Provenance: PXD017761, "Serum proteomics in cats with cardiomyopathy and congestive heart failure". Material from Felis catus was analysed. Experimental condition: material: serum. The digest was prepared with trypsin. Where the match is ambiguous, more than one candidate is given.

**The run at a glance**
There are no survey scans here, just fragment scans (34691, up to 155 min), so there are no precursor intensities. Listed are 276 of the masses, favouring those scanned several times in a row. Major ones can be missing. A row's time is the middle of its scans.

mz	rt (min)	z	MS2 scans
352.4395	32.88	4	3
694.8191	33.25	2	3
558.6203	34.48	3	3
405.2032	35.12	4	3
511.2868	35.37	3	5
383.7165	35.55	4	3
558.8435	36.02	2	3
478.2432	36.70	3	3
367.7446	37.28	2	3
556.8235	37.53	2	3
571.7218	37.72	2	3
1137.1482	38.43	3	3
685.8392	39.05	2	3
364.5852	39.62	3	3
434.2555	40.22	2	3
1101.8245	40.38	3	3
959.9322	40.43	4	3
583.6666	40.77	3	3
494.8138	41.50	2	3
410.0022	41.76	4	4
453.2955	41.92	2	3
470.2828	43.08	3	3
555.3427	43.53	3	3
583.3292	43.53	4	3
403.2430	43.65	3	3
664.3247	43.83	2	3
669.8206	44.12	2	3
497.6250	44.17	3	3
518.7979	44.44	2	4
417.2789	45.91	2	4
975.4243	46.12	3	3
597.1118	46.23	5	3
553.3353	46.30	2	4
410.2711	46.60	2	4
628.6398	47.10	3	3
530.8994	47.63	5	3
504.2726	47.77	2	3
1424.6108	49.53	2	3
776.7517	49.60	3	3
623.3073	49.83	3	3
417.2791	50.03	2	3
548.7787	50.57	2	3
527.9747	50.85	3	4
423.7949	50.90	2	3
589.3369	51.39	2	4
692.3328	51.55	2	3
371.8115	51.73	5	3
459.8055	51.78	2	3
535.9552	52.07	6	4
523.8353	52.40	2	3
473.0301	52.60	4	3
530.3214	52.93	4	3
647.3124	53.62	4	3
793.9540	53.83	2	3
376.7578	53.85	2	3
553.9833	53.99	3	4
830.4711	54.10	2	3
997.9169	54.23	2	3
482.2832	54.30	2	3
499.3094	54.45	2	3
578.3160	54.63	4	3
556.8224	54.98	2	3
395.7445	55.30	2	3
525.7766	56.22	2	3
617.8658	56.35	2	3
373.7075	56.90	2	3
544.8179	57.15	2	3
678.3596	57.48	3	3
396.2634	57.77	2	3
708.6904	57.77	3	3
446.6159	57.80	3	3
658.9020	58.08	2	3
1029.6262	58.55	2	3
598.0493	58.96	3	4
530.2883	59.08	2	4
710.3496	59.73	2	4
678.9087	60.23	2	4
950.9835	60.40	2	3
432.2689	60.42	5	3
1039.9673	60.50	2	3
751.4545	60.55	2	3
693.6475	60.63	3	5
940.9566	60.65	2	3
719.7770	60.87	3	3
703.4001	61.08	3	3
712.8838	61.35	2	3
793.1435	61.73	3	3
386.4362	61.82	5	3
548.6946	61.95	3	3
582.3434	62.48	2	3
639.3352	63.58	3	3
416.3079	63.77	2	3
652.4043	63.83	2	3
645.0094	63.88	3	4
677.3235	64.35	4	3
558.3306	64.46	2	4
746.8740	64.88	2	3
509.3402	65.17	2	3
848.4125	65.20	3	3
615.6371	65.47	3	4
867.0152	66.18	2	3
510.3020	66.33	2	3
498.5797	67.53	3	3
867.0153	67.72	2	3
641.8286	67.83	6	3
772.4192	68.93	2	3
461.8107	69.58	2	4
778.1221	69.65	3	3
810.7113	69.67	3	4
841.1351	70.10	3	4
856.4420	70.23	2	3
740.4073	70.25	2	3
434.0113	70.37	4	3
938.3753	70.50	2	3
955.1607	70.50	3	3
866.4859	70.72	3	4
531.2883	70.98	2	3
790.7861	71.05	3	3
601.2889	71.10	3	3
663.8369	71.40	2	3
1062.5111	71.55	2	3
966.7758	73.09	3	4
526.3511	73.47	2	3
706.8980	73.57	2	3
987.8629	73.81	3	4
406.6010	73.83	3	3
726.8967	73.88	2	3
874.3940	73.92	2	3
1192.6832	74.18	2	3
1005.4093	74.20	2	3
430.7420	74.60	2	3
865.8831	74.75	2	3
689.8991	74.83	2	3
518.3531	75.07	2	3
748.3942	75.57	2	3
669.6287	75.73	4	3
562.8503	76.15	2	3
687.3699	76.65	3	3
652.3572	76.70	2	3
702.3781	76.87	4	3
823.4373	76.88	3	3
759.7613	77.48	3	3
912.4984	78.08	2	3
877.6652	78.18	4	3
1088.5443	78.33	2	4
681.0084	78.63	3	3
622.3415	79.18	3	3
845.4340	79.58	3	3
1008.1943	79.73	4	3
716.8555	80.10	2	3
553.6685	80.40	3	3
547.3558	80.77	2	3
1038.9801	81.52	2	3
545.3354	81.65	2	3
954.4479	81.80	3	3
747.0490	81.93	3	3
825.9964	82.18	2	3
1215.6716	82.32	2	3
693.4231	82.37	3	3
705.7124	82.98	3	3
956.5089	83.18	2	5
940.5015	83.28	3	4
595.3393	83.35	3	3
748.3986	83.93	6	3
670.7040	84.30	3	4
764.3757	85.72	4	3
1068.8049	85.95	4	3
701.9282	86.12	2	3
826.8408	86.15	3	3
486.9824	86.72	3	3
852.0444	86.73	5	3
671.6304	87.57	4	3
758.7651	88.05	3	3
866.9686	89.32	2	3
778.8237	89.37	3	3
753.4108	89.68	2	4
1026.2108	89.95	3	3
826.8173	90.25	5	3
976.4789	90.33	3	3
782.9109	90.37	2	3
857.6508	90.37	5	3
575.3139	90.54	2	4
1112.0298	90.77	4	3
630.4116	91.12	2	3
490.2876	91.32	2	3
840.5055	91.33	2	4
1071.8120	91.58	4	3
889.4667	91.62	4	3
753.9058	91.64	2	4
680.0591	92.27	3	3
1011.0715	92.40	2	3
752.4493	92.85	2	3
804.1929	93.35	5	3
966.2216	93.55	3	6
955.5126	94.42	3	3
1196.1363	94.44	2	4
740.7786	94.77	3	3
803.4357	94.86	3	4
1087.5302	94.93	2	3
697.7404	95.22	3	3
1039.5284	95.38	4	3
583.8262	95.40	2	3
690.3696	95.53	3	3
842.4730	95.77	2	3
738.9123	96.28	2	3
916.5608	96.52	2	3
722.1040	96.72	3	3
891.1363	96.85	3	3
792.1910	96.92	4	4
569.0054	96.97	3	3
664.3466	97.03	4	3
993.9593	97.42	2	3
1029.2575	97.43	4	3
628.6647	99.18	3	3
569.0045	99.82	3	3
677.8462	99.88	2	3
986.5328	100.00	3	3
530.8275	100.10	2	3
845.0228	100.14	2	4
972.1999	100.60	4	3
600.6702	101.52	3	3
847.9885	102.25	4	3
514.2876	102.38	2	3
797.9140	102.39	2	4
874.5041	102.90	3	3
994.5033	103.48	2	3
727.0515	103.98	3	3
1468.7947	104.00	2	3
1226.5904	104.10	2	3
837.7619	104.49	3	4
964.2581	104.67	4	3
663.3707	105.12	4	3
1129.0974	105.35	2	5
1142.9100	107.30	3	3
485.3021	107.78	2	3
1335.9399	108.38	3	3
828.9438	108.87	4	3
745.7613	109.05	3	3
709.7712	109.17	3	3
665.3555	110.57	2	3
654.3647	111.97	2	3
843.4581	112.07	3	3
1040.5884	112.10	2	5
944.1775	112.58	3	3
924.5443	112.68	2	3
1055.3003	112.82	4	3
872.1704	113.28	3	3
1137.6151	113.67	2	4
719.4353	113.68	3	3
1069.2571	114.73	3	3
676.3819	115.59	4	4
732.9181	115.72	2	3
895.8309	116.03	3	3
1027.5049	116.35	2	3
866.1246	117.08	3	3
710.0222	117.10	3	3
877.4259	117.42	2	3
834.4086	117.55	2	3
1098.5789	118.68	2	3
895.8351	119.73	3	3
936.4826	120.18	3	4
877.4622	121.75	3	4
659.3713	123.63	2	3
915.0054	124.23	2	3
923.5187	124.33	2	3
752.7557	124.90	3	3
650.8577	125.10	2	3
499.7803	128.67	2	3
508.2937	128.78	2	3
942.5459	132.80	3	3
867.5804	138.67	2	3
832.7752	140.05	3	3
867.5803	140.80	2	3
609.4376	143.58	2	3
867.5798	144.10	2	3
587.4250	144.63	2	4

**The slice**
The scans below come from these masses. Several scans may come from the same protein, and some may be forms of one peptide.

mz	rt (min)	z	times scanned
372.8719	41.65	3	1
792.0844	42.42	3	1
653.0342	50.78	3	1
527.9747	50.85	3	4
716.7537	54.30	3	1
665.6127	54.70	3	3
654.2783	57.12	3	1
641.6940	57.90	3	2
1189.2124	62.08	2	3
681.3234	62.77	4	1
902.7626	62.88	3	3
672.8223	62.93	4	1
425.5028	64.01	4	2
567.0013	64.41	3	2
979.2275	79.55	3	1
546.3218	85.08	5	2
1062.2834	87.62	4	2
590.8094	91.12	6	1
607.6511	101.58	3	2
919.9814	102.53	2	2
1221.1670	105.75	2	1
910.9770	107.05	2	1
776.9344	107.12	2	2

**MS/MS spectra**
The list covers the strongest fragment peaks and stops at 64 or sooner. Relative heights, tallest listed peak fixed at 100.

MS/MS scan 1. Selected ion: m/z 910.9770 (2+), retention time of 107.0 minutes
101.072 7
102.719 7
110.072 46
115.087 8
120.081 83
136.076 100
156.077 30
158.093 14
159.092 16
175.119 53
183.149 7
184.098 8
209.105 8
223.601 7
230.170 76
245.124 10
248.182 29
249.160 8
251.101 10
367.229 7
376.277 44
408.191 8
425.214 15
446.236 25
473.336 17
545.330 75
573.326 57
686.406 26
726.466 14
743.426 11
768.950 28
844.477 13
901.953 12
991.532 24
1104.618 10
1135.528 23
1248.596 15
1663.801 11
Peak labels: imm Y at 136.076, imm F at 120.081, intact tag at 230.170, a3 at 545.330, b3 at 573.326, y1 at 175.119, b4 at 686.406, b7 at 991.532, y9 at 1135.528, y3 at 425.214, y1-NH3 at 158.093, b6 at 844.477, parent-H2O++ at 901.953, b5 at 743.426, b8 at 1104.618, y2-NH3 at 245.124, YS internal at 251.101, y3-NH3 at 408.191
Candidates, best first:
* [+229.1629]-D[-18.0106]VFLGTFLYEYSR - 0.85
Source protein: Albumin (ALB, P49064)

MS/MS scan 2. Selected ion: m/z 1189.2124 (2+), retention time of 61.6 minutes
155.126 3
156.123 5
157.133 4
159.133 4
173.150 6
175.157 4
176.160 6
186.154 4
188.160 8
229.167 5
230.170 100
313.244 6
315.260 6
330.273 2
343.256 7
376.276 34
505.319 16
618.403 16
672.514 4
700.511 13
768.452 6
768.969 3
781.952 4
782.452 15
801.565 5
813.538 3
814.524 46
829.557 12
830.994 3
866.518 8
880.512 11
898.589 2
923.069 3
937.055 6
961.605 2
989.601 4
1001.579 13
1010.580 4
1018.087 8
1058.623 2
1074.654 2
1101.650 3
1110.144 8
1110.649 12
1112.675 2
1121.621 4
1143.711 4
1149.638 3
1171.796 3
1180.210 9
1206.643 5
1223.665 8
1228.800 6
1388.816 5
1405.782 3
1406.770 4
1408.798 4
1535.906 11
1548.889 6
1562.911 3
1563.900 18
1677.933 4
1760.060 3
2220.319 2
Peak labels: intact tag at 230.170, y5 at 814.524, y1 at 376.276, b7 at 1563.900, y3 at 618.403, y2 at 505.319, b7++ at 782.452, b11++ at 1001.579, b2 at 700.511, b3 at 829.557, b9++ at 880.512, a7 at 1535.906, parent-H2O++ at 1180.210, y11++ at 1018.087, b1 at 343.256, a1 at 315.260, b10++ at 937.055, y7 at 1228.800, b6 at 1206.643, a3 at 801.565, a2 at 672.514, b4 at 989.601, y6 at 1171.796
Candidates, best first:
* [+229.1629]-LK[+229.1629]EC[+57.0215]C[+57.0215]GK[+229.1629]PVLEK[+229.1629] - 0.99
Source protein: Albumin (ALB, P49064)

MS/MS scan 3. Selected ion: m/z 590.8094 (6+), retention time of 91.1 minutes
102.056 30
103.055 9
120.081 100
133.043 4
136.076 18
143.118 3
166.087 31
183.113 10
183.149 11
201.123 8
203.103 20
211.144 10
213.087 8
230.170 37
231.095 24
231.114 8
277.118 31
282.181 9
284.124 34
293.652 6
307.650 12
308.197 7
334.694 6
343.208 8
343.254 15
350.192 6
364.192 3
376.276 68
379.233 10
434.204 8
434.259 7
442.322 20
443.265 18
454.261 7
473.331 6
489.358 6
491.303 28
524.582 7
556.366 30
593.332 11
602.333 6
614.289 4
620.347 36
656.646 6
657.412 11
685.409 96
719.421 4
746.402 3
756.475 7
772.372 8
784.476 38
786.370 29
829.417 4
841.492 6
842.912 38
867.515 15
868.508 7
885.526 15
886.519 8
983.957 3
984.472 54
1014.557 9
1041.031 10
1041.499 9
Peak labels: imm F at 120.081, y1 at 376.276, b15++ at 984.472, b12++ at 842.912, intact tag at 230.170, y3 at 620.347, PAD internal at 284.124, imm E at 102.056, b11++ at 786.370, y2 at 491.303, b3++ at 307.650, PPLAVD internal at 593.332, PPLA internal at 379.233, LPA internal at 282.181, b11+++ at 524.582, b2 at 454.261, LPP internal at 308.197, b15+++ at 656.646, y3-H2O at 602.333, y4 at 719.421, imm C(cam) at 133.043, b3 at 614.289, b4++ at 364.192
Candidates, best first:
* [+229.1629]-SHC[+57.0215]ISEVERDELPADLPPLAVDFVEDK[+229.1629] selected as M+1 - 0.90
Source protein: Albumin (ALB, P49064)

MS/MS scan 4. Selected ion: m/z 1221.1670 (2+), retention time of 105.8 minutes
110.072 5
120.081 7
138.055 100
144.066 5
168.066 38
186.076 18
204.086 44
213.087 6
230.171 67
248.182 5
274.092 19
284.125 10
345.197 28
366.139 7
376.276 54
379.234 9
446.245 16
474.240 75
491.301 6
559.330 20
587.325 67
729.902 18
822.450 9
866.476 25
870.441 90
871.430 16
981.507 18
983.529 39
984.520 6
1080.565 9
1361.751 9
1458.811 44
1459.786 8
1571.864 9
Peak labels: b6 at 870.441, b2 at 474.240, b3 at 587.325, intact tag at 230.171, y1 at 376.276, y11 at 1458.811, b7 at 983.529, b1 at 345.197, y5 at 866.476, a3 at 559.330, y11++ at 729.902, y6 at 981.507, a2 at 446.245, PAD internal at 284.125, y12 at 1571.864, b8 at 1080.565, PPLA internal at 379.234, b11 at 1361.751, imm F at 120.081, y2 at 491.301
Candidates, best first:
* [+229.1629]-DELPADLPPLAVDFVEDK[+229.1629] - 0.99
Source protein: Albumin (ALB, P49064)

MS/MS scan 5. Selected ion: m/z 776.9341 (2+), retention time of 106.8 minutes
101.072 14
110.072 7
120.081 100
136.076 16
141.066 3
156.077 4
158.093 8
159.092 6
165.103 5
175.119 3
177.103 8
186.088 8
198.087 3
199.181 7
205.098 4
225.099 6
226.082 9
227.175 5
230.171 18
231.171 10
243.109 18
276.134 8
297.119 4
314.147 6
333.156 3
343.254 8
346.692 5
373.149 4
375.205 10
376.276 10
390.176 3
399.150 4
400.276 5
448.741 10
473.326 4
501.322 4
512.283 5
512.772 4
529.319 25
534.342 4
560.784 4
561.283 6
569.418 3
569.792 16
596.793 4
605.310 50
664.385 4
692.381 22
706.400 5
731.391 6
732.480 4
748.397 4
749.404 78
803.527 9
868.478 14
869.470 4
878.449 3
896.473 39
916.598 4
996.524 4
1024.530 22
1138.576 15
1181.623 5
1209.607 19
Peak labels: imm F at 120.081, b5 at 749.404, b6 at 896.473, b3 at 529.319, b4 at 692.381, b7 at 1024.530, b9 at 1209.607, intact tag at 230.171, QN internal at 243.109, imm Y at 136.076, b8 at 1138.576, imm Q at 101.072, a6 at 868.478, y2 at 231.171, b1 at 343.254, NA-CO internal at 158.093, NA internal at 186.088, GF-CO internal at 177.103, FQ internal at 276.134, LL-CO internal at 199.181, QNA internal at 314.147, b5-H2O at 731.391, a9 at 1181.623, LL internal at 227.175, b2 at 400.276, GF internal at 205.098, a3 at 501.322, a4 at 664.385, GFQ internal at 333.156, FQN internal at 390.176
Candidates, best first:
* [+229.1629]-LGEYGFQNALLV - 0.50
* [+229.1629]-LGEYGFQNALIV - 0.50
Mass alone cannot separate the I and L versions.
Source protein: Albumin (ALB, P49064)

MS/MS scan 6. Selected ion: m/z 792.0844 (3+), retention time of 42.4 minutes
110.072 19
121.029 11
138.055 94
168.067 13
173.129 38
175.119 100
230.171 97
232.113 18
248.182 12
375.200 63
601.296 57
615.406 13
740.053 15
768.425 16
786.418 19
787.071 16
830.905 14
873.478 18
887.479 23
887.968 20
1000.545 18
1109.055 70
Peak labels: y1 at 175.119, intact tag at 230.171, y3 at 375.200, y5 at 601.296, a2 at 173.129, b12++ at 887.479, imm H at 110.072, parent-NH3+++ at 786.418, b14++ at 1000.545, b10++ at 768.425, y12++ at 830.905, b4 at 615.406
Candidates, best first:
* SLGK[+229.1629]VGSK[+229.1629]C[+57.0215]C[+57.0215]THPEAER - 0.85
Source protein: Albumin (ALB, P49064)

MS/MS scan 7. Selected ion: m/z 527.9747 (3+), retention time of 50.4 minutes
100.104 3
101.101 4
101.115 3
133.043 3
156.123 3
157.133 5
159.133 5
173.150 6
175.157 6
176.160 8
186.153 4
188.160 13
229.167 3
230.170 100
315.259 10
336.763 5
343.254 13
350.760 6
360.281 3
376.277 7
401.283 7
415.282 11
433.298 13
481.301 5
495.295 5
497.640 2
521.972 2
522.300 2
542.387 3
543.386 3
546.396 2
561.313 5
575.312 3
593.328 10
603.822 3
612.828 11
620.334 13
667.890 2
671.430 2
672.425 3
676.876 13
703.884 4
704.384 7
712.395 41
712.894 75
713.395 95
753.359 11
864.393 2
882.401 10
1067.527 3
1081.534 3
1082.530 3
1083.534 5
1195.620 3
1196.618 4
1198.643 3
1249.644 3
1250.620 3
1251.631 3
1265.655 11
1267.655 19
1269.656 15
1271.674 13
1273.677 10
Compared with scan 2, the neutral mass is about 795.51 Da lighter. Recurring here: scan 2's b1 and y1. Moved by the same mass, divided by the ion's charge: scan 2's b11++ to 603.822 (b6++ here), y7 to 433.298 (y2 here), y11++ to 620.334 (y6++ here).
Peak labels: intact tag at 230.170, y2 at 433.298, b1 at 343.254, y6++ at 620.334, y4 at 753.359, b3++ at 415.282, y3 at 593.328, y5 at 882.401, a1 at 315.259, y1 at 376.277, b2++ at 350.760, b4++ at 495.295, b5++ at 575.312, imm C(cam) at 133.043, b6++ at 603.822, parent-NH3+++ at 522.300, y5-H2O at 864.393, parent-H2O+++ at 521.972
Candidates, best first:
* [+229.1629]-LK[+229.1629]EC[+57.0215]C[+57.0215]GK[+229.1629] - 0.99
Source protein: Albumin (ALB, P49064)

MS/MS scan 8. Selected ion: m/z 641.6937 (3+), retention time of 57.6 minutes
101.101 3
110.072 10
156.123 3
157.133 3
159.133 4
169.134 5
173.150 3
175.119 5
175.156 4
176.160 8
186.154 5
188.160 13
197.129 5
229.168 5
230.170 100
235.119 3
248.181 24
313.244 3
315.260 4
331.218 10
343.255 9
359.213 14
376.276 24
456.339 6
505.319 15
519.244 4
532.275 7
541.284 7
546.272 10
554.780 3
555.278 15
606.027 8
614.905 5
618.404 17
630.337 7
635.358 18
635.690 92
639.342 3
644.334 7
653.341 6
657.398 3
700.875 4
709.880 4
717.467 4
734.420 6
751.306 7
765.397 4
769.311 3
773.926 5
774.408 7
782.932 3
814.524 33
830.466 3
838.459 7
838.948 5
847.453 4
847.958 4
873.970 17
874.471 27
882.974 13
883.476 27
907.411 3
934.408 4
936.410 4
Peak labels: -
Candidates, best first: not identified

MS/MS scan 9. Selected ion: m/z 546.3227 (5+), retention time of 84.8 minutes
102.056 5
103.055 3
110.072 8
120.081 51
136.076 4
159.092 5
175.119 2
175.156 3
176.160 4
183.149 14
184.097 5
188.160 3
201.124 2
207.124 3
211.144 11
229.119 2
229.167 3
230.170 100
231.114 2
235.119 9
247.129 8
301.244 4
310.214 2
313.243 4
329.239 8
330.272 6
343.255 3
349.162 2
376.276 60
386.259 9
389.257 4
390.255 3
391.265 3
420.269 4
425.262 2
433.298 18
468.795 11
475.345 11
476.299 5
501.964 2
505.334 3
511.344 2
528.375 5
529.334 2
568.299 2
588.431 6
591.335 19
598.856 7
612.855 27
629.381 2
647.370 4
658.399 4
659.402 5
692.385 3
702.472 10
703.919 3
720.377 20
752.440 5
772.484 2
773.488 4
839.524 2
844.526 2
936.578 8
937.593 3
Peak labels: intact tag at 230.170, y1 at 376.276, imm F at 120.081, b6++ at 612.855, b4 at 720.377, b3 at 591.335, PL-CO internal at 183.149, PL internal at 211.144, y6++ at 468.795, y2 at 475.345, y4 at 702.472, PH internal at 235.119, b1 at 329.239, y6 at 936.578, imm H at 110.072, y3 at 588.431, y11++ at 752.440, imm E at 102.056, y9++ at 647.370, y5++ at 420.269, a1 at 301.244, PH-CO internal at 207.124, a4 at 692.385, y10++ at 703.919, FK[+229.1629] internal at 505.334, PLVEE internal at 568.299, VE-CO internal at 201.124, PHN internal at 349.162, VE internal at 229.119, y11+++ at 501.964, PLV internal at 310.214, y5 at 839.524
Candidates, best first:
* [+229.1629]-VFDEFK[+229.1629]PLVEEPHNLVK[+229.1629] - 0.99
Source protein: Albumin (ALB, P49064)

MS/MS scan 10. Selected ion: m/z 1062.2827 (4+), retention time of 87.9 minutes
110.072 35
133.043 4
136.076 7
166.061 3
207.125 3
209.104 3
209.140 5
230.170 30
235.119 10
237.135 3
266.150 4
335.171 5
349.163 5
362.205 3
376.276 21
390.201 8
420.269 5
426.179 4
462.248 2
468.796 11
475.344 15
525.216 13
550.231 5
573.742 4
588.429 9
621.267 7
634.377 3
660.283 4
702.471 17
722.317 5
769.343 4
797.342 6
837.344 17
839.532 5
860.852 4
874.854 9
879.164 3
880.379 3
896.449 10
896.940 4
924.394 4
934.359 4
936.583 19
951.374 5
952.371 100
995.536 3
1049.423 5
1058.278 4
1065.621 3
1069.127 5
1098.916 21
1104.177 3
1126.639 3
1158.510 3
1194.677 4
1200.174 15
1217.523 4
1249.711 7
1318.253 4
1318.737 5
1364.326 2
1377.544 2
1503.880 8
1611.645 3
Against scan 9, the neutral mass is about 1518.52 Da heavier. The peaks in common include scan 9's y1, y2, y3, y4, y5, y5++, y6 and y6++.
Peak labels: b6 at 952.371, imm H at 110.072, intact tag at 230.170, y1 at 376.276, y24+++ at 1098.916, y6 at 936.583, y4 at 702.471, b5 at 837.344, y16++ at 1200.174, y2 at 475.344, y6++ at 468.796, PH internal at 235.119, y3 at 588.429, b13++ at 874.854, b1 at 390.201, y11 at 1503.880, y17++ at 1249.711, imm Y at 136.076, b3 at 621.267, y5 at 839.532, HV-CO internal at 209.140, y5++ at 420.269, PHN internal at 349.163, y14++ at 1069.127, b2 at 550.231, b7 at 1049.423, b4 at 722.317, y8 at 1194.677, PPAC[+57.0215]YA internal at 660.283, b6-H2O at 934.359, PPA internal at 266.150, imm C(cam) at 133.043, b9 at 1217.523, PPAC[+57.0215] internal at 426.179, b14++ at 924.394, HV internal at 237.135, y7 at 1065.621, PH-CO internal at 207.125, b24+++ at 1104.177, AH internal at 209.104, y18+++ at 879.164, y15++ at 1126.639, a1 at 362.205, b12 at 1611.645, EFK[+229.1629] internal at 634.377, PHNL internal at 462.248, b10 at 1377.544
Candidates, best first:
* [+229.1629]-C[+57.0215]C[+57.0215]ATDDPPAC[+57.0215]YAHVFDEFK[+229.1629]PLVEEPHNLVK[+229.1629] - 0.99
Source protein: Albumin (ALB, P49064)

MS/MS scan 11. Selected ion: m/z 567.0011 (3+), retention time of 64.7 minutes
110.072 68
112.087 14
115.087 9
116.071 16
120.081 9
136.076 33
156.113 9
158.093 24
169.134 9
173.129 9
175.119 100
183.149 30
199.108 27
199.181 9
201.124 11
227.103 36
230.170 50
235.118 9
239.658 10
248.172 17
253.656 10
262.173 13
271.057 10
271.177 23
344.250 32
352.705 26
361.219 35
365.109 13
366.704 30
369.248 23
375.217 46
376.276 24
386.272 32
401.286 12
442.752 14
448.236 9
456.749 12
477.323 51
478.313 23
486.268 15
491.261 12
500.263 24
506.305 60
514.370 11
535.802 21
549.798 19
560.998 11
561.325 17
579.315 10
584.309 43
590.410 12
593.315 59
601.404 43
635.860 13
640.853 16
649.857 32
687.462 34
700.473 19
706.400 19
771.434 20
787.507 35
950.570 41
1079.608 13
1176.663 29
Peak labels: y1 at 175.119, imm H at 110.072, b2-NH3 at 506.305, b8++ at 593.315, intact tag at 230.170, b4++ at 375.217, y5 at 601.404, b8-H2O++ at 584.309, y8 at 950.570, PE internal at 227.103, y7 at 787.507, imm Y at 136.076, b9++ at 649.857, b1 at 386.272, b4-NH3++ at 366.704, y10 at 1176.663, PE-CO internal at 199.108, b6++ at 500.263, y1-NH3 at 158.093, y2-NH3 at 271.177, y6 at 700.473, b7++ at 549.798, b10++ at 706.400, parent-NH3+++ at 561.325, b9-H2O++ at 640.853, imm R-NH3 at 112.087, y9 at 1079.608, b6-H2O++ at 491.261, y3 at 401.286, b5++ at 456.749, parent-H2O+++ at 560.998, SL internal at 201.124, y4 at 514.370, b2-NH3++ at 253.656, SL-CO internal at 173.129, HP internal at 235.118, b5-NH3++ at 448.236
Candidates, best first:
* [+229.1629]-RHPEYSVSLLLR - 0.99
Source protein: Albumin (ALB, P49064)

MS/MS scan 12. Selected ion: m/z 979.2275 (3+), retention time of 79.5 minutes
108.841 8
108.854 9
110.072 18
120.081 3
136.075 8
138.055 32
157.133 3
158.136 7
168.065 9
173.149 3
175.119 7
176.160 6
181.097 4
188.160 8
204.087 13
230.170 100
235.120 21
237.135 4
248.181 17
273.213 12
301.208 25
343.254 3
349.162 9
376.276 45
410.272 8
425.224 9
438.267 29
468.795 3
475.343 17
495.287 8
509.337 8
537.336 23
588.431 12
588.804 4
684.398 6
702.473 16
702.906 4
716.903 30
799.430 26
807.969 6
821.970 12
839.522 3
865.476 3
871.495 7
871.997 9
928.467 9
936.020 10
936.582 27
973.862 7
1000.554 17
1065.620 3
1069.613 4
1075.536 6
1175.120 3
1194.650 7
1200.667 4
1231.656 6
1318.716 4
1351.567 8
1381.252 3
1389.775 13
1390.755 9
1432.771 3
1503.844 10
Relative to scan 9, the neutral mass is about 208.08 Da heavier. Recurring here: that scan's y1, y2, y3, y4, y5, y6 and y6++. Moved by the same mass, divided by the ion's charge: scan 9's b1 to 537.336 (b3 here), b3 to 799.430 (b5 here), b4 to 928.467 (b6 here), b6++ to 716.903 (b8++ here).
Peak labels: intact tag at 230.170, y1 at 376.276, b8++ at 716.903, b2 at 438.267, y6 at 936.582, b5 at 799.430, b1 at 301.208, b3 at 537.336, PH internal at 235.120, imm H at 110.072, y2 at 475.343, b13++ at 1000.554, y4 at 702.473, y10-NH3 at 1389.775, b10++ at 821.970, y3 at 588.431, a1 at 273.213, y11 at 1503.844, b12++ at 936.020, b11++ 13C at 871.997, PHN internal at 349.162, b6 at 928.467, a2 at 410.272, a3 at 509.337, b11++ at 871.495, y8 at 1194.650, b4 at 684.398, b7 at 1075.536, HV internal at 237.135, b8 at 1432.771, y6++ at 468.795, y7 at 1065.620, imm F at 120.081, y5 at 839.522
Candidates, best first:
* [+229.1629]-AHVFDEFK[+229.1629]PLVEEPHNLVK[+229.1629] - 0.99
Source protein: Albumin (ALB, P49064)

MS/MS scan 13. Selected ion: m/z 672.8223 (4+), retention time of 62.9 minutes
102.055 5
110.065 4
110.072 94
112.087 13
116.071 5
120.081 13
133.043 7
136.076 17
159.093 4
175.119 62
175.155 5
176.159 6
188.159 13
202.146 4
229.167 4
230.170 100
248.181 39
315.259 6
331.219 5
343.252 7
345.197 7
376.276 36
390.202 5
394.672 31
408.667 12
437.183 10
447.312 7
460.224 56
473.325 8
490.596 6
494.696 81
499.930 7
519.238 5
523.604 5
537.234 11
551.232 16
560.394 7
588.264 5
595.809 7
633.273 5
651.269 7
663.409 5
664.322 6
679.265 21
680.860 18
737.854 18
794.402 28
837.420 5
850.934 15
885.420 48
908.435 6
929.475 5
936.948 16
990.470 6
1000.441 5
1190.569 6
Peak labels: intact tag at 230.170, imm H at 110.072, b6++ at 494.696, y1 at 376.276, y12++ at 794.402, b3 at 679.265, y11++ at 737.854, b7++ at 551.232, y15++ at 936.948, y13++ at 850.934, imm R-NH3 at 112.087, b4++ at 408.667, b5++ at 437.183, imm C(cam) at 133.043, a3 at 651.269, y3 at 560.394, y2 at 447.312, y10-H2O++ at 664.322, a1 at 331.219, b2 at 519.238, imm E at 102.055
Candidates, best first:
* [+229.1629]-EC[+57.0215]C[+57.0215]HGDLLEC[+57.0215]ADDRAD[-18.0106]LAK[+229.1629] - 0.25
* [+229.1629]-EC[+57.0215]C[+57.0215]HGDLLEC[+57.0215]AD[-18.0106]DRADLAK[+229.1629] - 0.25
* [+229.1629]-EC[+57.0215]C[+57.0215]HGDLLEC[+57.0215]ADD[-18.0106]RADLAK[+229.1629] - 0.25
* [+229.1629]-EC[+57.0215]C[+57.0215]HGDLLE[-18.0106]C[+57.0215]ADDRADLAK[+229.1629] - 0.10
These differ only in where the modification sits.
Source protein: Albumin (ALB, P49064)

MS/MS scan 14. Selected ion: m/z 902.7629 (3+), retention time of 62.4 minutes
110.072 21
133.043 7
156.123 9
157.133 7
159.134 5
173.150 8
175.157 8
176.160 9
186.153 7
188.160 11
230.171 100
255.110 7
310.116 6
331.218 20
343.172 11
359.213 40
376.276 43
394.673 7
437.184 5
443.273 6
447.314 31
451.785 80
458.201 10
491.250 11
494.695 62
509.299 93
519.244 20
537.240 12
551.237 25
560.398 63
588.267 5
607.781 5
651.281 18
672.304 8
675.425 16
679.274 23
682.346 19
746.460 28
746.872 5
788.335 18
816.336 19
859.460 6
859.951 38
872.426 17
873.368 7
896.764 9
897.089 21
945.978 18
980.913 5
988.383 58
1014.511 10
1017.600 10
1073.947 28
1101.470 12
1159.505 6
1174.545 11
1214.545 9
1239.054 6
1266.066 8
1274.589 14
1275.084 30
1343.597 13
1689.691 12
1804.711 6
Peak labels: intact tag at 230.171, y7++ at 509.299, y6++ at 451.785, y3 at 560.398, b6++ at 494.695, b6 at 988.383, y1 at 376.276, b1 at 359.213, y13++ at 859.951, y2 at 447.314, b16++ at 1073.947, y5 at 746.460, b7++ at 551.237, b3 at 679.274, imm H at 110.072, parent-NH3+++ at 897.089, a1 at 331.218, b2 at 519.244, y10++ at 682.346, b4 at 816.336, a3 at 651.281, y15++ at 945.978, a4 at 788.335, y4 at 675.425, b9 at 1343.597, b12 at 1689.691, b7 at 1101.470, a2 at 491.250, y18++ at 1174.545, DRA internal at 343.172, ADDR internal at 458.201, y7 at 1017.600, y16++ at 1014.511, b8 at 1214.545, parent-H2O+++ at 896.764, b9++ at 672.304, imm C(cam) at 133.043, HGD internal at 310.116, b13 at 1804.711, y6-NH3++ at 443.273, b8++ at 607.781, y11++ at 746.872, b14++ at 980.913, b5++ at 437.184
Candidates, best first:
* [+229.1629]-EC[+57.0215]C[+57.0215]HGDLLEC[+57.0215]ADDRADLAK[+229.1629] - 0.99
Source protein: Albumin (ALB, P49064)

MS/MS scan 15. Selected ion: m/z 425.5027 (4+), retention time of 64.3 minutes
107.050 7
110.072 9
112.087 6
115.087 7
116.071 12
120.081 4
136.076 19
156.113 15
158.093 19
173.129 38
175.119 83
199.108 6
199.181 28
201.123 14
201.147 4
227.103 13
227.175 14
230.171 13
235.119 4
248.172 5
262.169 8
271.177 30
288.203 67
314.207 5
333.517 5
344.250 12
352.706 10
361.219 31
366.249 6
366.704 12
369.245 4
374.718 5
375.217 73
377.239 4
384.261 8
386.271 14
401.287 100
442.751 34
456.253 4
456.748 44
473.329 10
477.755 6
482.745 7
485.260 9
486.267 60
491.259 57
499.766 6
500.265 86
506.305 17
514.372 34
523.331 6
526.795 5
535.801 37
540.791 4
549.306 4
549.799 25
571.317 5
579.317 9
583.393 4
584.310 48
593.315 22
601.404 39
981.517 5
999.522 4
Same neutral mass as scan 11, at another charge and at about the same time. Recurring here: that scan's b5++, b6++, b7++, b8++, y1, y3, y4 and y5.
Peak labels: y3 at 401.287, b6++ at 500.265, y1 at 175.119, b4++ at 375.217, y2 at 288.203, b6-H2O++ at 491.259, b8-H2O++ at 584.310, b5++ at 456.748, y5 at 601.404, SL-CO internal at 173.129, y4 at 514.372, y2-NH3 at 271.177, LL-CO internal at 199.181, b7++ at 549.799, b8++ at 593.315, imm Y at 136.076, y1-NH3 at 158.093, b2-NH3 at 506.305, SL internal at 201.123, b1 at 386.271, LL internal at 227.175, PE internal at 227.103, intact tag at 230.171, b4-NH3++ at 366.704, imm H at 110.072, y3-NH3 at 384.261, b2++ at 262.169, imm R-NH3 at 112.087, b2 at 523.331, PE-CO internal at 199.108, b6-H2O at 981.517, SLL internal at 314.207, b7-H2O++ at 540.791, HP internal at 235.119, b6 at 999.522, y3++ at 201.147, y5-H2O at 583.393
Candidates, best first:
* [+229.1629]-RHPEYSVSLLLR - 0.99
Source protein: Albumin (ALB, P49064)

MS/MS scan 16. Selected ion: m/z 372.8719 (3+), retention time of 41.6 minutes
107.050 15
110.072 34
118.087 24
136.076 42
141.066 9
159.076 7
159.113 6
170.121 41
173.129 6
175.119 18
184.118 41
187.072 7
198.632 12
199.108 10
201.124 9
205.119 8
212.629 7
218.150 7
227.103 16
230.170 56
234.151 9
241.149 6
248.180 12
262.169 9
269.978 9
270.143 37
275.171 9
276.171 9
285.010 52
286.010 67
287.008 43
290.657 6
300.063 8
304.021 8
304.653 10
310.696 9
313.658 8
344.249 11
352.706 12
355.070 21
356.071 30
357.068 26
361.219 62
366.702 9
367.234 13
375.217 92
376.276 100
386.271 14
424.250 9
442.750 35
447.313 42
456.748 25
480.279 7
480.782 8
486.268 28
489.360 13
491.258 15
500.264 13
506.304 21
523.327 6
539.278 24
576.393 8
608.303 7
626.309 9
Against scan 11, this peptide measures about 582.39 Da lighter. The peaks in common include that scan's b1, b4++, b5++ and b6++. Moved by the same mass: scan 11's y6 to 118.087 (y1 here), y7 to 205.119 (y2 here).
Peak labels: b4++ at 375.217, intact tag at 230.170, imm Y at 136.076, imm H at 110.072, b5++ at 456.748, y1 at 118.087, b2-NH3 at 506.304, b6-H2O++ at 491.258, b1 at 386.271, b6++ at 500.264, b4-NH3++ at 366.702, b2++ at 262.169, b3++ at 310.696, y2 at 205.119, b2 at 523.327
Candidates, best first:
* [+229.1629]-RHPEYSV - 0.98
Source protein: Albumin (ALB, P49064)

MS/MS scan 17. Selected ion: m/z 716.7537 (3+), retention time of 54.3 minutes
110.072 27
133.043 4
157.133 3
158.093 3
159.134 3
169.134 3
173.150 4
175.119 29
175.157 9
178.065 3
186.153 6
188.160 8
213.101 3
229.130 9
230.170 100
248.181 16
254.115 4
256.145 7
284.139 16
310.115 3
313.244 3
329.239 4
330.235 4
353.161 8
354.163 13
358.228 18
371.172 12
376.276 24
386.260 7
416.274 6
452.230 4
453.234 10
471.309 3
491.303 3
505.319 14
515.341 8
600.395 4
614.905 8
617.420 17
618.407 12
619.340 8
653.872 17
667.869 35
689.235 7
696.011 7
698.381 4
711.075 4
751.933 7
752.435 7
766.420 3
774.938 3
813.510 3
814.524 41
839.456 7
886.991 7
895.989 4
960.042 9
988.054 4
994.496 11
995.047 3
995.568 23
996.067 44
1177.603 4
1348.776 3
Compared with scan 2, the neutral mass is about 229.17 Da lighter. Recurring here: scan 2's y1, y2, y3 and y5. Moved by the same mass, divided by the ion's charge: scan 2's b3 to 600.395, b7++ to 667.869, b11++ to 886.991.
Peak labels: intact tag at 230.170, y5 at 814.524, b7++ at 667.869, y1 at 376.276, y2 at 505.319, y3 at 618.407, y7++ at 614.905, y10++ at 839.456, b11++ at 886.991, imm C(cam) at 133.043, b3 at 600.395, parent-NH3+++ at 711.075, y9++ at 774.938, y9-NH3++ at 766.420
Candidates, best first:
* LK[+229.1629]EC[+57.0215]C[+57.0215]GK[+229.1629]PVLEK[+229.1629] - 0.99
Source protein: Albumin (ALB, P49064)

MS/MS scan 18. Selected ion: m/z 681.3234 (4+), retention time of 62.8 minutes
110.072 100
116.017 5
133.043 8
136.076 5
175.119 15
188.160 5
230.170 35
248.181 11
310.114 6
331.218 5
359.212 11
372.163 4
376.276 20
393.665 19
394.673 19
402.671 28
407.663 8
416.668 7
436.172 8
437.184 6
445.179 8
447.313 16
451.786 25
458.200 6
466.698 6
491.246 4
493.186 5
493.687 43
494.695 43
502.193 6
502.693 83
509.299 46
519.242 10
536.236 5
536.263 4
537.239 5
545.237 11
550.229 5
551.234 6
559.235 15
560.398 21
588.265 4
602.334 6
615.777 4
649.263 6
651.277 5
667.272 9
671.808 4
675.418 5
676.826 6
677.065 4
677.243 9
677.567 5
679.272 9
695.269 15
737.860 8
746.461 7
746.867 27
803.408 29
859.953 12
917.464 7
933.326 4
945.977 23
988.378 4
Relative to scan 14, the neutral mass is about 16.00 Da heavier. Shared peaks include that scan's y3, y4, y5, y6++, y7++, y11++, y13++ and y15++. Moved by the same mass, divided by the ion's charge: that scan's b5++ to 445.179, b6++ to 502.693, b7++ to 559.235, b8++ to 615.777.
Peak labels: imm H at 110.072, b6++ at 502.693, y7++ at 509.299, b6-H2O++ at 493.687, intact tag at 230.170, y12++ at 803.408, y11++ at 746.867, y6++ at 451.786, y15++ at 945.977, y3 at 560.398, y1 at 376.276, y2 at 447.313, b7++ at 559.235, y13++ at 859.953, b1 at 359.212, b2 at 519.242, b3 at 679.272, b5++ at 445.179, imm C(cam) at 133.043, b5-H2O++ at 436.172, b4-H2O++ at 407.663, y11-H2O++ at 737.860, y5 at 746.461, b4++ at 416.668, y14++ at 917.464, y9++ at 602.334, ADDR internal at 458.200, parent-H2O++++ at 676.826, b7-H2O++ at 550.229, a3 at 651.277, a1 at 331.218, y4 at 675.418, b8++ at 615.777, parent-NH3++++ at 677.065, a2 at 491.246
Candidates, best first:
* [+229.1629]-EC[+57.0215]C[+57.0215]H[+15.9949]GDLLEC[+57.0215]ADDRADLAK[+229.1629] - 0.90
Source protein: Albumin (ALB, P49064)

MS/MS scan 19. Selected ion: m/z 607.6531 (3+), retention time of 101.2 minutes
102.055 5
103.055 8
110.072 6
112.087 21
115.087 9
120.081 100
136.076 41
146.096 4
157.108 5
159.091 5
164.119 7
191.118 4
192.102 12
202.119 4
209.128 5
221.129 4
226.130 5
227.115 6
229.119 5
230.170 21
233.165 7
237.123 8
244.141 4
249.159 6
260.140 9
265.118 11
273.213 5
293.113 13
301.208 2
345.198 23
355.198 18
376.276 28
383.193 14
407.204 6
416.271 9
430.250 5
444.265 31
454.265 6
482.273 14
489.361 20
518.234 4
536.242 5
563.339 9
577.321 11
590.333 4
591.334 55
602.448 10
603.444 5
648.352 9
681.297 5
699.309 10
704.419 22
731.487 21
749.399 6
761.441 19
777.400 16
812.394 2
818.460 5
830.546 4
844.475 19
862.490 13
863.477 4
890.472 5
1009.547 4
Peak labels: imm F at 120.081, b3 at 591.334, imm Y at 136.076, b2 at 444.265, b1 at 345.198, b4 at 704.419, imm R-NH3 at 112.087, intact tag at 230.170, b6-H2O at 844.475, b5 at 761.441, b6 at 862.490, YE internal at 293.113, YE-CO internal at 265.118, y5 at 699.309, a3 at 563.339, a2 at 416.271, y3 at 407.204, y2-NH3 at 227.115, y4 at 536.242, y2-H2O at 226.130, y1-H2O at 157.108, y5-H2O at 681.297, imm E at 102.055, y2 at 244.141, y4-H2O at 518.234, y6 at 812.394
Candidates, best first:
* [+229.1629]-DVFLGTFLYEYS[-18.0106]R - 0.65
Source protein: Albumin (ALB, P49064), if the peptide is right

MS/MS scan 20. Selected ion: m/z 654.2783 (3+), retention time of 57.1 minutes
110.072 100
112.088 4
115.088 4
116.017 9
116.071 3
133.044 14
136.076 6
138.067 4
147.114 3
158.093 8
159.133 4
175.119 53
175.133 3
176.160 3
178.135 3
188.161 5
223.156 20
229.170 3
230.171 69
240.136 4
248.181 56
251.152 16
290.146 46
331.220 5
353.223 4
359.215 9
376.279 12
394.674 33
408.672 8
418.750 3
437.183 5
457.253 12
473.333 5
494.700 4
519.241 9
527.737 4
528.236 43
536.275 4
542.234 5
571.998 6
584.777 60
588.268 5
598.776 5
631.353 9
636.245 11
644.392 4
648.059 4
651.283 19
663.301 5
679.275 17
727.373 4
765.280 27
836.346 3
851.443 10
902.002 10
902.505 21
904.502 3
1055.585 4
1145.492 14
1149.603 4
Relative to scan 14, this peptide measures about 745.45 Da lighter. The peaks in common include scan 14's b1, b2, b3 and b5++.
Peak labels: imm H at 110.072, intact tag at 230.171, y1 at 175.119, y2 at 290.146, y6 at 765.280, a3 at 651.283, b3 at 679.275, y10 at 1145.492, imm C(cam) at 133.044, y5 at 636.245, b1 at 359.215, b2 at 519.241, y1-NH3 at 158.093, b4++ at 408.672, a1 at 331.220, b9++ at 663.301, b7++ at 542.234, b5++ at 437.183, b8++ at 598.776, imm R-NH3 at 112.088, b12++ at 836.346
Candidates, best first:
* [+229.1629]-EC[+57.0215]C[+57.0215]HGD[-18.0106]LLEC[+57.0215]ADDR - 0.75
Source protein: Albumin (ALB, P49064), if the peptide is right

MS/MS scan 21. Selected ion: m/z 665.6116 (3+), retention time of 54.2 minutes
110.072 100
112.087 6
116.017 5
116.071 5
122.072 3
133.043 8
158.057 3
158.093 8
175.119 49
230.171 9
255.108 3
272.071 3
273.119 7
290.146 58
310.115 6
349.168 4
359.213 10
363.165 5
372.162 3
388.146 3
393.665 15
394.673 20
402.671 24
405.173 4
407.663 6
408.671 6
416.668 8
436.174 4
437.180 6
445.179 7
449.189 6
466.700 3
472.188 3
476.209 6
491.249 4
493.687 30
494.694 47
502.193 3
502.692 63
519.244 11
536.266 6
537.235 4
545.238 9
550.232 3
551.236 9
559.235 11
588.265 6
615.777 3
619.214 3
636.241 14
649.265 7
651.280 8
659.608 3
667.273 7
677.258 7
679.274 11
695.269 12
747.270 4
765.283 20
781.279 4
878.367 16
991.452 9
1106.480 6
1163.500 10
Against scan 18, the neutral mass is about 727.45 Da lighter. The peaks in common include scan 18's b1, b2, b3, b4++, b5++, b6++, b7++ and b8++.
Peak labels: imm H at 110.072, b6++ at 502.692, y2 at 290.146, y1 at 175.119, b6-H2O++ at 493.687, y6 at 765.283, y7 at 878.367, y5 at 636.241, b2 at 519.244, b3 at 679.274, b7++ at 559.235, y10 at 1163.500, b1 at 359.213, y8 at 991.452, intact tag at 230.171, imm C(cam) at 133.043, a3 at 651.280, b4++ at 416.668, y1-NH3 at 158.093, b5++ at 445.179, y2-NH3 at 273.119, y9 at 1106.480, y4 at 476.209, b4-H2O++ at 407.663, imm R-NH3 at 112.087, y3 at 405.173, b5-H2O++ at 436.174, a2 at 491.249, y6-H2O at 747.270, y5-NH3 at 619.214, b8++ at 615.777, b7-H2O++ at 550.232, parent-H2O+++ at 659.608, y3-NH3 at 388.146
Candidates, best first:
* [+229.1629]-EC[+57.0215]C[+57.0215]H[+15.9949]GDLLEC[+57.0215]ADDR - 0.90
Source protein: Albumin (ALB, P49064)

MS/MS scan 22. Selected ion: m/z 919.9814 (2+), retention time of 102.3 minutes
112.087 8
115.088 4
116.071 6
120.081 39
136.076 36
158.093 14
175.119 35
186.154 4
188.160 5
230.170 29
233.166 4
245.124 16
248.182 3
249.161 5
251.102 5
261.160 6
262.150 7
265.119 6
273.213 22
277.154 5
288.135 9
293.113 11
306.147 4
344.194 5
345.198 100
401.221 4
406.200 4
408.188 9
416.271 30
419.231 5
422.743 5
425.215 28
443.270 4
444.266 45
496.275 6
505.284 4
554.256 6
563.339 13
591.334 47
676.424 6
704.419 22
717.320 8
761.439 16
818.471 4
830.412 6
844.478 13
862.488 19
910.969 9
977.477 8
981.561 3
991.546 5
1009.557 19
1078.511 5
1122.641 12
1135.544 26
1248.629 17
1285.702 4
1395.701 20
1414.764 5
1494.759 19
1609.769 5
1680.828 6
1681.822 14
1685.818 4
Compared with scan 1, the neutral mass is about 18.01 Da heavier. Shared peaks include scan 1's y1, y3 and y9. Shifted by that mass: that scan's b3 to 591.334, b4 to 704.419, b5 to 761.439, b6 to 862.488, b7 to 1009.557.
Peak labels: b1 at 345.198, b3 at 591.334, b2 at 444.266, imm F at 120.081, imm Y at 136.076, y1 at 175.119, a2 at 416.271, intact tag at 230.170, y3 at 425.215, y9 at 1135.544, b4 at 704.419, y11 at 1395.701, b6 at 862.488, y12 at 1494.759, b7 at 1009.557, y10 at 1248.629, y2-NH3 at 245.124, b5 at 761.439, y1-NH3 at 158.093, b6-H2O at 844.478, a3 at 563.339, b8 at 1122.641, YE internal at 293.113, GTF-H2O internal at 288.135, y3-NH3 at 408.188, parent-H2O++ at 910.969, imm R-NH3 at 112.087, y5 at 717.320, y7 at 977.477, y2 at 262.150, a4 at 676.424, y6 at 830.412, YE-CO internal at 265.119, y4 at 554.256, FL internal at 261.160, LY-CO internal at 249.161, LY internal at 277.154, b7-H2O at 991.546, YS internal at 251.102, FLGT internal at 419.231, FL-CO internal at 233.166, LYE internal at 406.200, GTF internal at 306.147, b9 at 1285.702, a7 at 981.561
Candidates, best first:
* [+229.1629]-DVFLGTFLYEYSR - 0.99
Source protein: Albumin (ALB, P49064)

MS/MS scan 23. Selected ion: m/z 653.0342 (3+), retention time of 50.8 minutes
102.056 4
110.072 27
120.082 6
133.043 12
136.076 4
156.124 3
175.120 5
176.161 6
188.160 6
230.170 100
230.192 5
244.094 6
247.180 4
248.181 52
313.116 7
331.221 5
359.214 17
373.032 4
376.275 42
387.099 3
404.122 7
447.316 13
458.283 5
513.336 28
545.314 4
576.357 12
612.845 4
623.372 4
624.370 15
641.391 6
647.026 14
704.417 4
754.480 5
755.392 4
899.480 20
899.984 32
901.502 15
Peak labels: intact tag at 230.170, y1 at 376.275, b1 at 359.214, parent-NH3+++ at 647.026, y2 at 447.316, y3 at 576.357, imm C(cam) at 133.043, b2 at 458.283, a1 at 331.221, b5++ at 545.314, y4 at 704.417, b8++ at 755.392, imm Y at 136.076, imm E at 102.056
Candidates, best first:
* [+229.1629]-EVC[+57.0215]K[+229.1629]NYQEAK[+229.1629] selected as M+1 - 0.99
Source protein: Albumin (ALB, P49064)

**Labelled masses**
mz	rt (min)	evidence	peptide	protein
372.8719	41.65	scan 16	[+229.1629]-RHPEYSV	ALB
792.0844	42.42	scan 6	SLGK[+229.1629]VGSK[+229.1629]C[+57.0215]C[+57.0215]THPEAER	ALB
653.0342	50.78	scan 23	[+229.1629]-EVC[+57.0215]K[+229.1629]NYQEAK[+229.1629] selected as M+1	ALB
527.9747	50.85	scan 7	[+229.1629]-LK[+229.1629]EC[+57.0215]C[+57.0215]GK[+229.1629]	ALB
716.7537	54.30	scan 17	LK[+229.1629]EC[+57.0215]C[+57.0215]GK[+229.1629]PVLEK[+229.1629]	ALB
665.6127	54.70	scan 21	[+229.1629]-EC[+57.0215]C[+57.0215]H[+15.9949]GDLLEC[+57.0215]ADDR	ALB
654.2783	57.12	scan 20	[+229.1629]-EC[+57.0215]C[+57.0215]HGD[-18.0106]LLEC[+57.0215]ADDR (uncertain)	ALB, if the peptide is right
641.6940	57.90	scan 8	unknown	-
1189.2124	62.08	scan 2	[+229.1629]-LK[+229.1629]EC[+57.0215]C[+57.0215]GK[+229.1629]PVLEK[+229.1629]	ALB
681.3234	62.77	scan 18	[+229.1629]-EC[+57.0215]C[+57.0215]H[+15.9949]GDLLEC[+57.0215]ADDRADLAK[+229.1629]	ALB
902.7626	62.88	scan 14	[+229.1629]-EC[+57.0215]C[+57.0215]HGDLLEC[+57.0215]ADDRADLAK[+229.1629]	ALB
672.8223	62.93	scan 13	[+229.1629]-EC[+57.0215]C[+57.0215]HGDLLEC[+57.0215]ADDRAD[-18.0106]LAK[+229.1629] (site uncertain)	ALB
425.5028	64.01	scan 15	[+229.1629]-RHPEYSVSLLLR	ALB
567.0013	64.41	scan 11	[+229.1629]-RHPEYSVSLLLR	ALB
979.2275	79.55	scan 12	[+229.1629]-AHVFDEFK[+229.1629]PLVEEPHNLVK[+229.1629]	ALB
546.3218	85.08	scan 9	[+229.1629]-VFDEFK[+229.1629]PLVEEPHNLVK[+229.1629]	ALB
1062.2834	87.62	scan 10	[+229.1629]-C[+57.0215]C[+57.0215]ATDDPPAC[+57.0215]YAHVFDEFK[+229.1629]PLVEEPHNLVK[+229.1629]	ALB
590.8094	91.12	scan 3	[+229.1629]-SHC[+57.0215]ISEVERDELPADLPPLAVDFVEDK[+229.1629] selected as M+1	ALB
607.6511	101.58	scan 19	[+229.1629]-DVFLGTFLYEYS[-18.0106]R (uncertain)	ALB, if the peptide is right
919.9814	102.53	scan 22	[+229.1629]-DVFLGTFLYEYSR	ALB
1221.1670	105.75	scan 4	[+229.1629]-DELPADLPPLAVDFVEDK[+229.1629]	ALB
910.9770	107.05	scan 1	[+229.1629]-D[-18.0106]VFLGTFLYEYSR	ALB
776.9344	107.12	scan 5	[+229.1629]-LGEYGFQNALLV (I or L uncertain)	ALB

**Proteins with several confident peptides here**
- Scans 1, 2, 3, 4, 5, 6, 7, 9, 10, 11, 12, 13, 14, 15, 16, 17, 18, 21, 22 and 23: 15 peptides of Albumin (ALB, P49064). These scans cover residues 268-286, 299-372, 384-413, 422-433 and 453-469 of its 608 residues. Scans 19 and 20 may belong here too.